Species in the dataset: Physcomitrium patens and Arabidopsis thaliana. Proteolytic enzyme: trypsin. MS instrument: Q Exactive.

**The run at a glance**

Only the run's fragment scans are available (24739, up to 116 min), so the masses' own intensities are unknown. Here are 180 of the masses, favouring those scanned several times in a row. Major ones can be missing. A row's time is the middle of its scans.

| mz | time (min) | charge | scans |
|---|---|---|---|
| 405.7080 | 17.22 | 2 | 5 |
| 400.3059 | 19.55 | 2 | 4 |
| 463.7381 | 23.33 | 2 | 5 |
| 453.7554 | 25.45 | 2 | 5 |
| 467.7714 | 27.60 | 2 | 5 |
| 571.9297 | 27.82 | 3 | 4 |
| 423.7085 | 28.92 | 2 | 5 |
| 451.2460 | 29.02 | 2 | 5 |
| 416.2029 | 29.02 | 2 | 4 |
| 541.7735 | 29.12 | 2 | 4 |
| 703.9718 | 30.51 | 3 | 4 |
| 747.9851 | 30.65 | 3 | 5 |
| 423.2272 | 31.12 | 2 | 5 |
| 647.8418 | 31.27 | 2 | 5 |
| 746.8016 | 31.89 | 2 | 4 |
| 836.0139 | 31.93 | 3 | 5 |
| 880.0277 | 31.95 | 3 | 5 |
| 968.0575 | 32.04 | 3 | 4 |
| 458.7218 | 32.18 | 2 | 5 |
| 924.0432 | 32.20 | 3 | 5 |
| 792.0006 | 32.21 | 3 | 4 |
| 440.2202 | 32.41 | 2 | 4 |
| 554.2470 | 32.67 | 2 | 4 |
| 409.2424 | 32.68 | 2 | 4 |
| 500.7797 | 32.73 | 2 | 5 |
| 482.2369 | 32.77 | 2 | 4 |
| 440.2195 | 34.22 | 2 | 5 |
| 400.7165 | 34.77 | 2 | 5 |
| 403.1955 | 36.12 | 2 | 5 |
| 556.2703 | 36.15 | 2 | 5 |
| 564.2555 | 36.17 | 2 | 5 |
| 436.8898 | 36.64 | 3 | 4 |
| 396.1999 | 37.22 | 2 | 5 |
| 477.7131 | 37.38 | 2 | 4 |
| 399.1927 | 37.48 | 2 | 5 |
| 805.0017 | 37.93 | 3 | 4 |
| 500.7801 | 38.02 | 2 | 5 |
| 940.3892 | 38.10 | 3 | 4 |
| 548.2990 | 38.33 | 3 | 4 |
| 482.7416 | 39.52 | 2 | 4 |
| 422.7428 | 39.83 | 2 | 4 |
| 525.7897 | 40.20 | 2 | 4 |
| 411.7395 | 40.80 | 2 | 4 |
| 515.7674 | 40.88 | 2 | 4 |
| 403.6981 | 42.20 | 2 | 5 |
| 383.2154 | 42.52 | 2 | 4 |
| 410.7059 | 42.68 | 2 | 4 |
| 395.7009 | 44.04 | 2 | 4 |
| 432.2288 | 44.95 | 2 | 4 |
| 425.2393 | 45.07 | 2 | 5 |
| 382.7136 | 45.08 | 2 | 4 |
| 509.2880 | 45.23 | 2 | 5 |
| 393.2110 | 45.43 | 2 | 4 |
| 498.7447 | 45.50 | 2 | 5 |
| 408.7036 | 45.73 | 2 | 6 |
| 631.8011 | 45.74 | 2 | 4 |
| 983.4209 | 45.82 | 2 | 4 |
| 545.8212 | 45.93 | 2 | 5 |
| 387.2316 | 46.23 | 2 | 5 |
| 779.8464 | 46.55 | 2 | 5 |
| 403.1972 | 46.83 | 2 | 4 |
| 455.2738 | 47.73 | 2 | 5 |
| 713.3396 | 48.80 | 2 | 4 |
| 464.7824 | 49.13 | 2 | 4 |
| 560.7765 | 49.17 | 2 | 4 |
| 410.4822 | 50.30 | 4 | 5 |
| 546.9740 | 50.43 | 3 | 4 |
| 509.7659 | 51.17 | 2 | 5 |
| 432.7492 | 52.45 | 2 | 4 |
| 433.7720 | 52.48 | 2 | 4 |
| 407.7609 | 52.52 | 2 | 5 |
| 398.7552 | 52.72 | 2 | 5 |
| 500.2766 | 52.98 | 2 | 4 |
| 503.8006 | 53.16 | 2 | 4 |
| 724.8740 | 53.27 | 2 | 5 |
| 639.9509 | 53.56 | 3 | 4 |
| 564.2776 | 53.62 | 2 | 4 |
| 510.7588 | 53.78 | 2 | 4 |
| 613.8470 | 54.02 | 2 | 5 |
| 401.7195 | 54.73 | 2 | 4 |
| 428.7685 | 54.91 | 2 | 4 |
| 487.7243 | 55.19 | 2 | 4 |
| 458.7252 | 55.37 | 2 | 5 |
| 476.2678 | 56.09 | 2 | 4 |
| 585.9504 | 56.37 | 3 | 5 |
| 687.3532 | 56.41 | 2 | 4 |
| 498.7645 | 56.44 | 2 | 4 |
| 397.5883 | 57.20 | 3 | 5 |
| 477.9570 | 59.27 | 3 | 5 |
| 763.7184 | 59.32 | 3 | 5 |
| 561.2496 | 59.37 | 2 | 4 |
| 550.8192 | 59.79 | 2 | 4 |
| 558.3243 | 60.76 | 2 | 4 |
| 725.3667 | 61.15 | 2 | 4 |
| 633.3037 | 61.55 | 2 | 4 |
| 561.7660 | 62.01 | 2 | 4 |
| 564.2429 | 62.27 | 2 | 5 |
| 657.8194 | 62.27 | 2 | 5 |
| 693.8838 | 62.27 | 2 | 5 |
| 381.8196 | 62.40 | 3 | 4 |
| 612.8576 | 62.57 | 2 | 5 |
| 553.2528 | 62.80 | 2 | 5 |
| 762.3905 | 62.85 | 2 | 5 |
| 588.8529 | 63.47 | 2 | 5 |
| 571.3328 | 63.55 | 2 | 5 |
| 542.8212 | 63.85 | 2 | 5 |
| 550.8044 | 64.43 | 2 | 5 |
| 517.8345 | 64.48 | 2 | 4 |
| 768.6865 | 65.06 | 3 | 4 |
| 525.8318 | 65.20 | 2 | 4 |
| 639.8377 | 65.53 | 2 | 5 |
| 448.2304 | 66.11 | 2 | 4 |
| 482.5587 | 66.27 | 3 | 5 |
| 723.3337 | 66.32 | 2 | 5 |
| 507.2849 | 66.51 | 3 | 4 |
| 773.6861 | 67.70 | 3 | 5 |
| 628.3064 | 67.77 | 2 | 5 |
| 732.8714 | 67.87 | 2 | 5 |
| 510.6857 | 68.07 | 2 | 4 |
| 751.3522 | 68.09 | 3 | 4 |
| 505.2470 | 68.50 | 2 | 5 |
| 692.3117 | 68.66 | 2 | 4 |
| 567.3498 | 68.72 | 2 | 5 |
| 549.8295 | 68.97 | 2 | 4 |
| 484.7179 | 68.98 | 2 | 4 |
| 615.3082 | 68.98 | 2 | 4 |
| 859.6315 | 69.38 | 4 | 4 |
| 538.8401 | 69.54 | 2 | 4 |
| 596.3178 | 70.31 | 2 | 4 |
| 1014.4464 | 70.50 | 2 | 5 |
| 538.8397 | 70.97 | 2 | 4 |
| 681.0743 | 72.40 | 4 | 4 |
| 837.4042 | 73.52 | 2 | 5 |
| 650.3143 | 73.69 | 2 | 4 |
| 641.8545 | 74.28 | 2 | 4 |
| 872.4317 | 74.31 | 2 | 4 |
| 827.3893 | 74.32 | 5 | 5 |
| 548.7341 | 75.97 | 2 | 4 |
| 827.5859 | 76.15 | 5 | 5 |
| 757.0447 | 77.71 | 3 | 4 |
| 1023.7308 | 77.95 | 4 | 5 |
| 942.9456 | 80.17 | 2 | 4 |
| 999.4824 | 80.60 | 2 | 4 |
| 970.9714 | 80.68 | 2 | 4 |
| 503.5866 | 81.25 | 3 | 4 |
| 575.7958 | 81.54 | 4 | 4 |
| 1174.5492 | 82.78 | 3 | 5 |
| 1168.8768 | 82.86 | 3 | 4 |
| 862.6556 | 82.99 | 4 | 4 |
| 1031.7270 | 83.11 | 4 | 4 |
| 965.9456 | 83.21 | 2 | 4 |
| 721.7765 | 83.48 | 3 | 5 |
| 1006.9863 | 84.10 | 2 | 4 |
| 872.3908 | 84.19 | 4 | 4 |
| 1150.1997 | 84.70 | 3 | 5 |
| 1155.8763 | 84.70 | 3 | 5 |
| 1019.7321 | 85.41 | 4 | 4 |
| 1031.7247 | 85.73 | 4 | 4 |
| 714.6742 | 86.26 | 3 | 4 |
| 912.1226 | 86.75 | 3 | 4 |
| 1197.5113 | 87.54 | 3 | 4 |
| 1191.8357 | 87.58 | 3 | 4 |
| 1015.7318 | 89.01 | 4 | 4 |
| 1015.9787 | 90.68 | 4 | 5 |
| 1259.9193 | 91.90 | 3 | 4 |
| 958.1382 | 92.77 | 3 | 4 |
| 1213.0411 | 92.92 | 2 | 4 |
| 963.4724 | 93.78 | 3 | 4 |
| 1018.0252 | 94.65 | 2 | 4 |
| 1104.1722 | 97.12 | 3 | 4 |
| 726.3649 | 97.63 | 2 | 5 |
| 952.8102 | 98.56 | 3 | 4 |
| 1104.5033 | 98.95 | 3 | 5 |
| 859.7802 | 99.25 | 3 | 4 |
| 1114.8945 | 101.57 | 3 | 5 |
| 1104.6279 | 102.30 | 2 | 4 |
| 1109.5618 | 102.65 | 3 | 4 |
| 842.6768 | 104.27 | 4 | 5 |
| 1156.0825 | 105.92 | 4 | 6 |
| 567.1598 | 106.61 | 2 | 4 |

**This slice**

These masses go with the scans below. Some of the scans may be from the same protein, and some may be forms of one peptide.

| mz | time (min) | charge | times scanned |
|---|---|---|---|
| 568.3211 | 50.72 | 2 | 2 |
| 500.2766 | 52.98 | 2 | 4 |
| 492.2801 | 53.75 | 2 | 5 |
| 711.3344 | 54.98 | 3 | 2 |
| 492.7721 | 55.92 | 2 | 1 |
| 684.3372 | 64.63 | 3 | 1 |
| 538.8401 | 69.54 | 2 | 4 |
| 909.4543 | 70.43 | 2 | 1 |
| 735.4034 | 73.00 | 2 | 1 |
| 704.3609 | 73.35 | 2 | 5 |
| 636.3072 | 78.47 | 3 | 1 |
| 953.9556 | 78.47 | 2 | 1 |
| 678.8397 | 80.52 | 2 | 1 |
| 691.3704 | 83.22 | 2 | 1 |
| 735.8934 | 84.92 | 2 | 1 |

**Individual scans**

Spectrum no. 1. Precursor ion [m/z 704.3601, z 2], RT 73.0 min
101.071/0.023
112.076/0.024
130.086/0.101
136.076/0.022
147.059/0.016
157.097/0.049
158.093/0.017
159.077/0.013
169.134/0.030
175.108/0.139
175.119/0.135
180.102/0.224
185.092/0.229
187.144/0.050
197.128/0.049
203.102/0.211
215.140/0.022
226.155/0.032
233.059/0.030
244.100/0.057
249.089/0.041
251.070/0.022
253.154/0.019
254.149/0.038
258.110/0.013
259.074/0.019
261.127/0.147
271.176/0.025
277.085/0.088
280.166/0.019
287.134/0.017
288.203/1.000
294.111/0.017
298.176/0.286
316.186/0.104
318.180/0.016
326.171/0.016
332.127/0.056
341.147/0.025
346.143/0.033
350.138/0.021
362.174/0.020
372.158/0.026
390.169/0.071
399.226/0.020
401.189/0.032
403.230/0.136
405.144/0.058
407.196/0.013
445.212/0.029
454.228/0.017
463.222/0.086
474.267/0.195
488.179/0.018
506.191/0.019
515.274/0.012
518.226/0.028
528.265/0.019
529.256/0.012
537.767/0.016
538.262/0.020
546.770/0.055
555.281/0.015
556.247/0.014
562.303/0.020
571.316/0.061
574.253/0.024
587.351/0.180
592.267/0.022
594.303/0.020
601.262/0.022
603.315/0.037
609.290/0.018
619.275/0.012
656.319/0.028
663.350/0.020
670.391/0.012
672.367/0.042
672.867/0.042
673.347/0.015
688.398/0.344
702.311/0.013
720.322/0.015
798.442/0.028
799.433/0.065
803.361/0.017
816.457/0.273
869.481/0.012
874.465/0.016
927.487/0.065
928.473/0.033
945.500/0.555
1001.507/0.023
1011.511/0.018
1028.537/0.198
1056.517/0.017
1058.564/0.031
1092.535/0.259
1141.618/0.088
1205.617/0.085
Leading candidate: M(diox)SVLATLNLDGNK 0.40; alternatively something unlisted 0.60
Fragment annotation: 130.09 = y1-NH3, 233.06 = b2-H2O, 251.07 = b2, 318.18 = y3, 332.13 = b3-H2O, 350.14 = b3, 445.21 = b4-H2O, 463.22 = b4, 529.26 = y5-NH3, 874.47 = y8, 927.49 = y9-H2O, 928.47 = y9-NH3, 945.50 = y9

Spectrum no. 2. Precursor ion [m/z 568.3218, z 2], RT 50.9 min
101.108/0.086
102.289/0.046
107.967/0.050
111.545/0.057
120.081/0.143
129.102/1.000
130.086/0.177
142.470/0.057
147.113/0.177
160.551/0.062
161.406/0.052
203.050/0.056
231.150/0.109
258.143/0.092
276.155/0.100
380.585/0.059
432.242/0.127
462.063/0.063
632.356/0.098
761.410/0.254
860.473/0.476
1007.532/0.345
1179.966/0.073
Leading candidate: KFVESLGVEK 0.99
Fragment annotation: 101.11 = a1, 120.08 = immonium F, 129.10 = y1-H2O, 130.09 = y1-NH3, 147.11 = y1, 258.14 = y2-H2O, 276.16 = y2, 432.24 = y4, 632.36 = y6, 761.41 = b7, 860.47 = b8, 1007.53 = y9

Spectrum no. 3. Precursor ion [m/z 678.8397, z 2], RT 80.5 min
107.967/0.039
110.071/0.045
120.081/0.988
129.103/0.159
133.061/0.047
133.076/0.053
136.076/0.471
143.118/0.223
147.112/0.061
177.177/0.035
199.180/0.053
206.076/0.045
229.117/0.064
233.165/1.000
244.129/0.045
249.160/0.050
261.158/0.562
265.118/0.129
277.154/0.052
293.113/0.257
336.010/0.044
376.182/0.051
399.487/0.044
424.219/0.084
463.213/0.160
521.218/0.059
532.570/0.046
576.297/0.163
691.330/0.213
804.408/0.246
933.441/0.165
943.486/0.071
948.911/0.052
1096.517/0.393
Leading candidate: FLYELDLSNN(deam)K 0.90; alternatively FLYELDLSN(deam)NK 0.10
Fragment annotation under the best match: 120.08 = immonium F, 129.10 = y1-H2O, 136.08 = immonium Y, 147.11 = y1, 229.12 = int(LD), 233.17 = a2, 244.13 = y2-H2O, 249.16 = int(LY-CO), 261.16 = b2, 265.12 = int(YE-CO), 277.15 = int(LY), 293.11 = int(YE), 376.18 = y3, 424.22 = b3, 463.21 = y4, 521.22 = int(YELD), 576.30 = y5, 691.33 = y6, 804.41 = y7, 933.44 = y8, 1096.52 = y9

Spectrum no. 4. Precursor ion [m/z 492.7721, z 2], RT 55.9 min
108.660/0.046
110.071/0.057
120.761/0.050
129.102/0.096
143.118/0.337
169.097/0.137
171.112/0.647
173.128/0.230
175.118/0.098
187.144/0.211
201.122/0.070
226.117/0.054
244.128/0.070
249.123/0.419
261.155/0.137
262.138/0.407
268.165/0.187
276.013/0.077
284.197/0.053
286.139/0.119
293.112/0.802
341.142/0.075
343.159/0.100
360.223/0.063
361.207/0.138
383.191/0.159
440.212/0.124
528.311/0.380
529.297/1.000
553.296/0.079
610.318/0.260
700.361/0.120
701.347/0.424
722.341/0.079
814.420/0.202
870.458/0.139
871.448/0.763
Leading candidate: IGLGDPAVN(deam)K 0.80; alternatively something unlisted 0.20
Fragment annotation: 129.10 = y1-H2O, 143.12 = a2, 169.10 = int(PA), 171.11 = b2, 244.13 = y2-H2O, 262.14 = y2, 268.17 = int(PAV), 284.20 = b3, 286.14 = int(LGD), 341.14 = int(GDPA), 343.16 = int(GLGD), 361.21 = y3, 383.19 = int(LGDP), 529.30 = y5, 553.30 = b6, 701.35 = y7, 814.42 = y8, 871.45 = y9

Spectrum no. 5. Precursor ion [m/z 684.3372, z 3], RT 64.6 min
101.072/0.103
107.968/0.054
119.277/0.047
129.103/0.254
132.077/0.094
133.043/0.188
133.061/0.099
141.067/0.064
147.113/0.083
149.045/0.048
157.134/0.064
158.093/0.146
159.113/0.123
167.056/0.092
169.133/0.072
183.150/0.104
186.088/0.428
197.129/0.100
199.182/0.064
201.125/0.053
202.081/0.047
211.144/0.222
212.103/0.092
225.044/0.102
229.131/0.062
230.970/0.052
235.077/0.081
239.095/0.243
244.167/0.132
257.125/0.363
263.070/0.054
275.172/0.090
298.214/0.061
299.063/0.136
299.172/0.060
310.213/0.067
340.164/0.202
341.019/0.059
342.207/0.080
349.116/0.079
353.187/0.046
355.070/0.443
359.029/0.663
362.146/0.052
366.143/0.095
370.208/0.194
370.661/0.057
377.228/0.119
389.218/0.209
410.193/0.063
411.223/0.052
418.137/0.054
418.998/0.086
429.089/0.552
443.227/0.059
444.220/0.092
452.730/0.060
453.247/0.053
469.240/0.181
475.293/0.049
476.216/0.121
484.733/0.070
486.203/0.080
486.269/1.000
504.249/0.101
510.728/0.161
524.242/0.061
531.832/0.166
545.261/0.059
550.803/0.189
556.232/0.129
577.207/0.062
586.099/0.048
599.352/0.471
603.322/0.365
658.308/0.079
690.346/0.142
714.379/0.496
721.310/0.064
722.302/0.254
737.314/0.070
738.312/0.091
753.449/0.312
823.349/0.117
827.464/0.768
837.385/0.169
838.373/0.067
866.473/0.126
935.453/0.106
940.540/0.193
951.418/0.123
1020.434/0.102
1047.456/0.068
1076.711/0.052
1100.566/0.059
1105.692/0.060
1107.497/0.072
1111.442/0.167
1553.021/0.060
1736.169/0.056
Leading candidate: KIM(ox)DVSM(ox)NC(cam)ILDLPNQK 0.99
Fragment annotation: 101.07 = immonium Q, 129.10 = y1-H2O, 133.04 = immonium C(cam), 147.11 = y1, 275.17 = y2, 340.16 = int(PNQ), 349.12 = int(SM(ox)N), 389.22 = b3, 410.19 = b7-H2O++, 453.25 = int(LPNQ), 469.24 = y4-NH3, 476.22 = b8++, 486.27 = y4, 504.25 = b4, 556.23 = b9++, 599.35 = y5, 603.32 = b5, 690.35 = b6, 714.38 = y6, 827.46 = y7, 837.39 = b7, 940.54 = y8, 951.42 = b8, 1047.46 = b9-CH4SO, 1100.57 = y9, 1111.44 = b9

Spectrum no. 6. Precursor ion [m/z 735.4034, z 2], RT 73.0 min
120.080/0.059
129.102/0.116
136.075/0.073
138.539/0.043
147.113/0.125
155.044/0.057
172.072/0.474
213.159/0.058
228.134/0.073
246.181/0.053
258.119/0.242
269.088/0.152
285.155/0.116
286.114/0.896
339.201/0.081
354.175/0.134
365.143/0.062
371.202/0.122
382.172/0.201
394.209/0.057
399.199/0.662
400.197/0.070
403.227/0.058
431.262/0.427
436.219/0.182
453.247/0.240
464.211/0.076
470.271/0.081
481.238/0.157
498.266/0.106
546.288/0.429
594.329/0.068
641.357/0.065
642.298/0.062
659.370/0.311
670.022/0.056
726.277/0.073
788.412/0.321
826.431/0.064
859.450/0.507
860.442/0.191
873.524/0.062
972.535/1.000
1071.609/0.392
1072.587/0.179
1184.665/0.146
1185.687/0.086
Leading candidate: NGNLVLAELN(deam)GQVK 0.99
Fragment annotation: 129.10 = y1-H2O, 147.11 = y1, 155.04 = b2-NH3, 172.07 = b2, 213.16 = int(LV), 228.13 = int(NL), 246.18 = y2, 258.12 = a3, 269.09 = b3-NH3, 285.16 = int(GNL), 286.11 = b3, 371.20 = a4, 382.17 = b4-NH3, 399.20 = b4, 431.26 = y4, 470.27 = a5, 481.24 = b5-NH3, 498.27 = b5, 546.29 = y5, 594.33 = b6-NH3, 641.36 = y12-NH3++, 659.37 = y6, 788.41 = y7, 859.45 = y8, 972.54 = y9, 1071.61 = y10

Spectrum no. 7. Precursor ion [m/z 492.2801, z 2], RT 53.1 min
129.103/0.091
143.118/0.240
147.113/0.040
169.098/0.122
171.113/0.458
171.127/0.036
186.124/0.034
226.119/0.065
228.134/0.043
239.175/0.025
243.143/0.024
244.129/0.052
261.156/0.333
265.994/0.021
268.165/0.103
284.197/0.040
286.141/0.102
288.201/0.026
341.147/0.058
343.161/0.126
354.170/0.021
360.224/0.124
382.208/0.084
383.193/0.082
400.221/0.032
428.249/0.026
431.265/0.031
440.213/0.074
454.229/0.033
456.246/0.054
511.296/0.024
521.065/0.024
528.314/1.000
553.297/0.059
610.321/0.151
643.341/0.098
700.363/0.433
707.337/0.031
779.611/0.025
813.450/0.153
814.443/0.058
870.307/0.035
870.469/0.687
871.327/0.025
Leading candidate: IGLGDPAVNK 0.99
Fragment annotation: 129.10 = y1-H2O, 143.12 = a2, 147.11 = y1, 169.10 = int(PA), 171.11 = b2, 228.13 = int(GLG), 243.14 = y2-H2O, 244.13 = y2-NH3, 261.16 = y2, 268.17 = int(PAV), 284.20 = b3, 286.14 = int(LGD), 341.15 = int(GDPA), 343.16 = int(GLGD), 360.22 = y3, 382.21 = int(PAVN), 383.19 = int(LGDP), 428.25 = a5, 431.27 = y4, 456.25 = b5, 528.31 = y5, 553.30 = b6, 643.34 = y6, 700.36 = y7, 813.45 = y8, 870.47 = y9

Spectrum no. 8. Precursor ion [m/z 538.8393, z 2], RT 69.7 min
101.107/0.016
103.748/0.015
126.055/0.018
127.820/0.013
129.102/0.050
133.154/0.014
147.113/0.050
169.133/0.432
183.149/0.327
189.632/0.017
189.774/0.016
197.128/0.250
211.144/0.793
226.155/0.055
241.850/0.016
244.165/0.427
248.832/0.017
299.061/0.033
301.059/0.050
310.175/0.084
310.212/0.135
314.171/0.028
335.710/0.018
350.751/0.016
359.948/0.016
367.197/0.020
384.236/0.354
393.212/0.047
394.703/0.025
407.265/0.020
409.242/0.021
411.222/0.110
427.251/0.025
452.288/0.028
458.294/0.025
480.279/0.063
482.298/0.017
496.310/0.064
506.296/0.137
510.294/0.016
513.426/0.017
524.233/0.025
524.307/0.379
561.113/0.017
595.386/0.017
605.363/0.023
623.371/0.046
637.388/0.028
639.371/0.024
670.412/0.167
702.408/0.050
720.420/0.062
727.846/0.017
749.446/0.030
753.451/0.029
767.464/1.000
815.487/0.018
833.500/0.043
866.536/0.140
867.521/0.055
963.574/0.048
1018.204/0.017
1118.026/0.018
Leading candidate: LPVPP(ox)VTIPK 0.75; alternatively something unlisted 0.25
Fragment annotation: 101.11 = immonium K, 129.10 = y1-H2O, 147.11 = y1, 169.13 = int(PV-CO), 183.15 = a2, 197.13 = int(PV), 211.14 = b2, 226.16 = y2-H2O, 244.17 = y2, 310.18 = int(VPP(ox)), 310.21 = b3, 314.17 = int(P(ox)VT), 335.71 = y6++, 384.24 = y7++, 407.27 = b4, 409.24 = int(VPP(ox)V), 411.22 = int(PP(ox)VT), 427.25 = int(P(ox)VTI), 458.29 = y4, 482.30 = y9++, 506.30 = int(PVPP(ox)V), 524.31 = int(PP(ox)VTI), 670.41 = y6, 767.46 = y7, 866.54 = y8

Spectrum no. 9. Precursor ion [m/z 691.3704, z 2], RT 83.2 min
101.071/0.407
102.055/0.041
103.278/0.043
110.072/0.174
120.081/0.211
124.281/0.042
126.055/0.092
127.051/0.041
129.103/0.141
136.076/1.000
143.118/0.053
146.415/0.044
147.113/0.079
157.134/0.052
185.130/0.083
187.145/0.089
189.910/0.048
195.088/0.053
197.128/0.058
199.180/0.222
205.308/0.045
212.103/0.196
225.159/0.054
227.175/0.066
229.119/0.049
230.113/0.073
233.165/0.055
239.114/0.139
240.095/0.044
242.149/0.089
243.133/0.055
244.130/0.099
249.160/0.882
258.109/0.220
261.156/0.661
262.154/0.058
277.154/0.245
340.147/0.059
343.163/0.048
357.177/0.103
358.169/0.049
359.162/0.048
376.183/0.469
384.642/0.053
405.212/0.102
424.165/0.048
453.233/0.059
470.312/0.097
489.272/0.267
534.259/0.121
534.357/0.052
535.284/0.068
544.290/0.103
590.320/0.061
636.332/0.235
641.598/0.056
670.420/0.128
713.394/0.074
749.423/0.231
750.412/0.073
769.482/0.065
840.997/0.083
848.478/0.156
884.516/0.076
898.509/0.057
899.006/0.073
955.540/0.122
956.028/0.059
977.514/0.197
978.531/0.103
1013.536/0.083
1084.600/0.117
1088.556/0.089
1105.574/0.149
Leading candidate: YLQEVLFLN(deam)NK 0.95
Fragment annotation: 101.07 = immonium Q, 102.06 = immonium E, 120.08 = immonium F, 129.10 = y1-H2O, 136.08 = immonium Y, 147.11 = y1, 229.12 = int(EV), 230.11 = int(QE-CO), 240.10 = int(QE-H2O), 242.15 = int(LQ), 244.13 = y2-NH3, 249.16 = a2, 258.11 = int(QE), 261.16 = y2, 277.15 = b2, 343.16 = int(LN(deam)N), 357.18 = int(QEV), 358.17 = y3-H2O, 359.16 = y3-NH3, 376.18 = y3, 405.21 = b3, 489.27 = y4, 534.26 = b4, 544.29 = y9-H2O++, 636.33 = y5, 749.42 = y6, 848.48 = y7, 977.51 = y8, 1088.56 = y9-NH3, 1105.57 = y9

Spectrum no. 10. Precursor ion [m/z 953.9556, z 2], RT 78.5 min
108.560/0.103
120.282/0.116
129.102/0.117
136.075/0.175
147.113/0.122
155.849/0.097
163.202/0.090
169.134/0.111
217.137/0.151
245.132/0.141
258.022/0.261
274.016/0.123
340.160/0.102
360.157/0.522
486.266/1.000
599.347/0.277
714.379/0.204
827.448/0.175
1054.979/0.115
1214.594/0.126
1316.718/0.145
Compared with scan 5, the neutral mass is about 144.09 Da lighter. Recurring here: scan 5's y1, y4, y5, y6 and y7. Moved by the same mass: that scan's b3 to 245.13 (b2 here), b4 to 360.16 (b3 here).
Leading candidate: IMDVSM(ox)NC(cam)ILDLPNQK 0.90
Fragment annotation: 129.10 = y1-H2O, 147.11 = y1, 217.14 = a2, 245.13 = b2, 340.16 = int(PNQ), 360.16 = b3, 486.27 = y4, 599.35 = y5, 714.38 = y6, 827.45 = y7

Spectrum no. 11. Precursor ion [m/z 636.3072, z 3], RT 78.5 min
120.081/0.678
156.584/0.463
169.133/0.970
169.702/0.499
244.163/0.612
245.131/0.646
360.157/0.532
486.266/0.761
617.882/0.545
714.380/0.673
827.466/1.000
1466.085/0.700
The same neutral mass as scan 10, in a different charge state and at about the same time. The peaks in common include that scan's b2, b3, y4, y6 and y7.
Leading candidate: IMDVSM(ox)NC(cam)ILDLPNQK 0.90
Fragment annotation: 245.13 = b2, 360.16 = b3, 486.27 = y4, 714.38 = y6, 827.47 = y7

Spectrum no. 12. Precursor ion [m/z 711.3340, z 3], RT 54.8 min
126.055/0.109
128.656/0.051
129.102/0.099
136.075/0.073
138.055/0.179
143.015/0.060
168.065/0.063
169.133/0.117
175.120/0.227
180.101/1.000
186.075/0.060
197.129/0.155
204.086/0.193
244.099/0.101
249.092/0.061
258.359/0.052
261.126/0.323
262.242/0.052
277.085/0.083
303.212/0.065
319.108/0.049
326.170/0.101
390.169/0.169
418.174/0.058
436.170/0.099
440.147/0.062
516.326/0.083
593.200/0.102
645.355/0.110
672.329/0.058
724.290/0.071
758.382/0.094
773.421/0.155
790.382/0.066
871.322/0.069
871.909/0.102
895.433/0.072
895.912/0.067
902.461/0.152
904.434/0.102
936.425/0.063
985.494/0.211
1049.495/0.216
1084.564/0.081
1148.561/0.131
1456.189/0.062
Leading candidate: LM(ox)EYGNMLVM(diox)EQENVKR 0.55; alternatively LM(ox)EYGNM(diox)LVMEQENVKR 0.30
Fragment annotation under the best match: 136.08 = immonium Y, 175.12 = y1, 197.13 = b2-CH4SO, 261.13 = b2, 303.21 = y2, 326.17 = b3-CH4SO, 390.17 = b3, 440.15 = int(M(ox)EY), 516.33 = y4, 645.36 = y5, 724.29 = b6, 773.42 = y6, 790.38 = y13++, 871.91 = y14++, 902.46 = y7, 936.43 = y15++, 1049.50 = b9-H2O

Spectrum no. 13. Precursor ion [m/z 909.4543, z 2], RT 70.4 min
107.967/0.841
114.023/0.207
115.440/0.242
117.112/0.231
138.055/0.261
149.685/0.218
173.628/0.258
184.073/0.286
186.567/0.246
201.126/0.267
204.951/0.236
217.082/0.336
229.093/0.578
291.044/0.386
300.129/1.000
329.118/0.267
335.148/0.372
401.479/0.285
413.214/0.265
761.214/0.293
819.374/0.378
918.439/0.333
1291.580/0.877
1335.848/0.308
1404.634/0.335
Leading candidate: NNALLSQSAVGALQDC(cam)R as its M+1 isotope 0.90
Fragment annotation: 229.09 = b2, 300.13 = b3, 335.15 = y2, 413.21 = b4, 819.37 = y7, 918.44 = y8, 1291.58 = y12

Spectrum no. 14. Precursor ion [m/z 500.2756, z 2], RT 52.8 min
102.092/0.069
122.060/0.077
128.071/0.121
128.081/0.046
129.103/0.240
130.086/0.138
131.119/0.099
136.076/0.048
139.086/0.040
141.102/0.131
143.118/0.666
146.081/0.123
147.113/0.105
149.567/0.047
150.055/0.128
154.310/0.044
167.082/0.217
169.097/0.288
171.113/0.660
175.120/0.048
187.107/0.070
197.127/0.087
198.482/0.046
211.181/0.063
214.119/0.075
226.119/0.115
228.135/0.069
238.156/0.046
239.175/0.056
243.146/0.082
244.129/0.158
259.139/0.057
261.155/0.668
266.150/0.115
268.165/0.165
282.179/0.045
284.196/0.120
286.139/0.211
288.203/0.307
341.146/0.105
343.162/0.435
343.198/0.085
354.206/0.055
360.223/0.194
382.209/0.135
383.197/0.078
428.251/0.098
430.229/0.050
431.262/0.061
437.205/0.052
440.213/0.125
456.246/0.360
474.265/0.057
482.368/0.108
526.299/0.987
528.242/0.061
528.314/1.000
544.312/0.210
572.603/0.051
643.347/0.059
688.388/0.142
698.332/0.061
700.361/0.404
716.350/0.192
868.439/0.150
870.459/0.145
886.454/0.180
Compared with scan 7, this peptide measures about 15.99 Da heavier. The peaks in common include that scan's b2, b3, b5, y1, y2, y3 and y4. Shifted by that mass: that scan's y5 to 544.31, y7 to 716.35, y9 to 886.45.
Leading candidate: IGLGDP(ox)AVNK 0.50; alternatively something unlisted 0.50
Fragment annotation: 129.10 = y1-H2O, 130.09 = y1-NH3, 143.12 = a2, 147.11 = y1, 171.11 = b2, 228.14 = int(GLG), 243.15 = y2-H2O, 244.13 = y2-NH3, 261.16 = y2, 284.20 = b3, 286.14 = int(LGD), 343.16 = int(GLGD), 343.20 = y3-NH3, 360.22 = y3, 428.25 = a5, 431.26 = y4, 456.25 = b5, 544.31 = y5, 716.35 = y7, 868.44 = y9-H2O, 886.45 = y9

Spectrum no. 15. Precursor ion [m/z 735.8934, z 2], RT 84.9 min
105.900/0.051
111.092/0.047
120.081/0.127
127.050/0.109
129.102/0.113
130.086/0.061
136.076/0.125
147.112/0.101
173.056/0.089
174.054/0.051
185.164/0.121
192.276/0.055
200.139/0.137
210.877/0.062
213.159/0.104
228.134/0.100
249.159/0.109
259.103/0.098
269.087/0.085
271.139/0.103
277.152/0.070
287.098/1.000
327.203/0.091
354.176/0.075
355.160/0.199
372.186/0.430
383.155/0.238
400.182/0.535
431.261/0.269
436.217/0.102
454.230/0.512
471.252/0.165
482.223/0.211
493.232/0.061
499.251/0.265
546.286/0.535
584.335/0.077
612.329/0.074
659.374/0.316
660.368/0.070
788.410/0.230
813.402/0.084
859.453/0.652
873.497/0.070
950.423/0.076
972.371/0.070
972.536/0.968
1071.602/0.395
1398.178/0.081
Relative to scan 6, this peptide measures about 0.98 Da heavier. Shared peaks include that scan's y1, y4, y5, y6, y7, y8, y9 and y10. Shifted by that mass: scan 6's b2 to 173.06, b3 to 287.10, b4 to 400.18, b5 to 499.25.
Leading candidate: N(deam)GNLVLAELN(deam)GQVK 0.90
Fragment annotation: 129.10 = y1-H2O, 130.09 = y1-NH3, 147.11 = y1, 173.06 = b2, 185.16 = int(LV-CO), 200.14 = int(NL-CO), 213.16 = int(LV), 228.13 = int(NL), 259.10 = a3, 269.09 = b3-H2O, 287.10 = b3, 327.20 = int(NLV), 372.19 = a4, 383.16 = b4-NH3, 400.18 = b4, 431.26 = y4, 471.25 = a5, 482.22 = b5-NH3, 499.25 = b5, 546.29 = y5, 584.34 = y11-NH3++, 612.33 = b6, 659.37 = y6, 788.41 = y7, 859.45 = y8, 972.54 = y9, 1071.60 = y10

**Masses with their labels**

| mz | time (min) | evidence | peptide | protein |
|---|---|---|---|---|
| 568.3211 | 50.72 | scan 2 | KFVESLGVEK | RCA |
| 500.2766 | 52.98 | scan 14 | IGLGDP(ox)AVNK (uncertain) | Bifunctional inhibitor/plant lipid transfer protein/seed storage helical domain-containing protein (A0A654ESF6), if the peptide is right |
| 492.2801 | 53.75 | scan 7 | IGLGDPAVNK | Bifunctional inhibitor/plant lipid transfer protein/seed storage helical domain-containing protein (A0A654ESF6) |
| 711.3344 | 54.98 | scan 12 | LM(ox)EYGNMLVM(diox)EQENVKR (site uncertain) | RCA |
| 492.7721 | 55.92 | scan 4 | IGLGDPAVN(deam)K (uncertain) | Bifunctional inhibitor/plant lipid transfer protein/seed storage helical domain-containing protein (A0A654ESF6), if the peptide is right |
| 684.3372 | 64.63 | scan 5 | KIM(ox)DVSM(ox)NC(cam)ILDLPNQK | At1g49750 (Q9FXA1) |
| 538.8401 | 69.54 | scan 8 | LPVPP(ox)VTIPK (uncertain) | Bifunctional inhibitor/plant lipid transfer protein/seed storage helical domain-containing protein (A0A654ESF6), if the peptide is right |
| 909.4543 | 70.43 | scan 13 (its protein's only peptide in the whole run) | NNALLSQSAVGALQDC(cam)R as its M+1 isotope | PME41 (rests on one peptide) |
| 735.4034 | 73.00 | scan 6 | NGNLVLAELN(deam)GQVK | At1g78820 |
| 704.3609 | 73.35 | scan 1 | M(diox)SVLATLNLDGNK (only a guess) | Leucine-rich repeat (LRR) family protein (Q9LT39), if the peptide is right |
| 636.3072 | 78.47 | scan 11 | IMDVSM(ox)NC(cam)ILDLPNQK | At1g49750 (Q9FXA1) |
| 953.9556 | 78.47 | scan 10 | IMDVSM(ox)NC(cam)ILDLPNQK | At1g49750 (Q9FXA1) |
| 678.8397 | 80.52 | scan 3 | FLYELDLSNN(deam)K (site uncertain) | At1g49750 (Q9FXA1) |
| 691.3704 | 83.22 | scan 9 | YLQEVLFLN(deam)NK | At1g49750 (Q9FXA1) |
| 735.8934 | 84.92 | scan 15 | N(deam)GNLVLAELN(deam)GQVK | At1g78820 |

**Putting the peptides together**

- Scans 2 and 12: 2 peptides of Ribulose bisphosphate carboxylase/oxygenase activase, chloroplastic (RCA, P10896). These scans cover residues 359-368 and 393-409 of its 474 residues.
- Scans 3, 5, 9, 10 and 11: 4 peptides of At1g49750 (At1g49750, Q9FXA1). These scans cover residues 223-233, 317-327 and 414-430 of its 494 residues.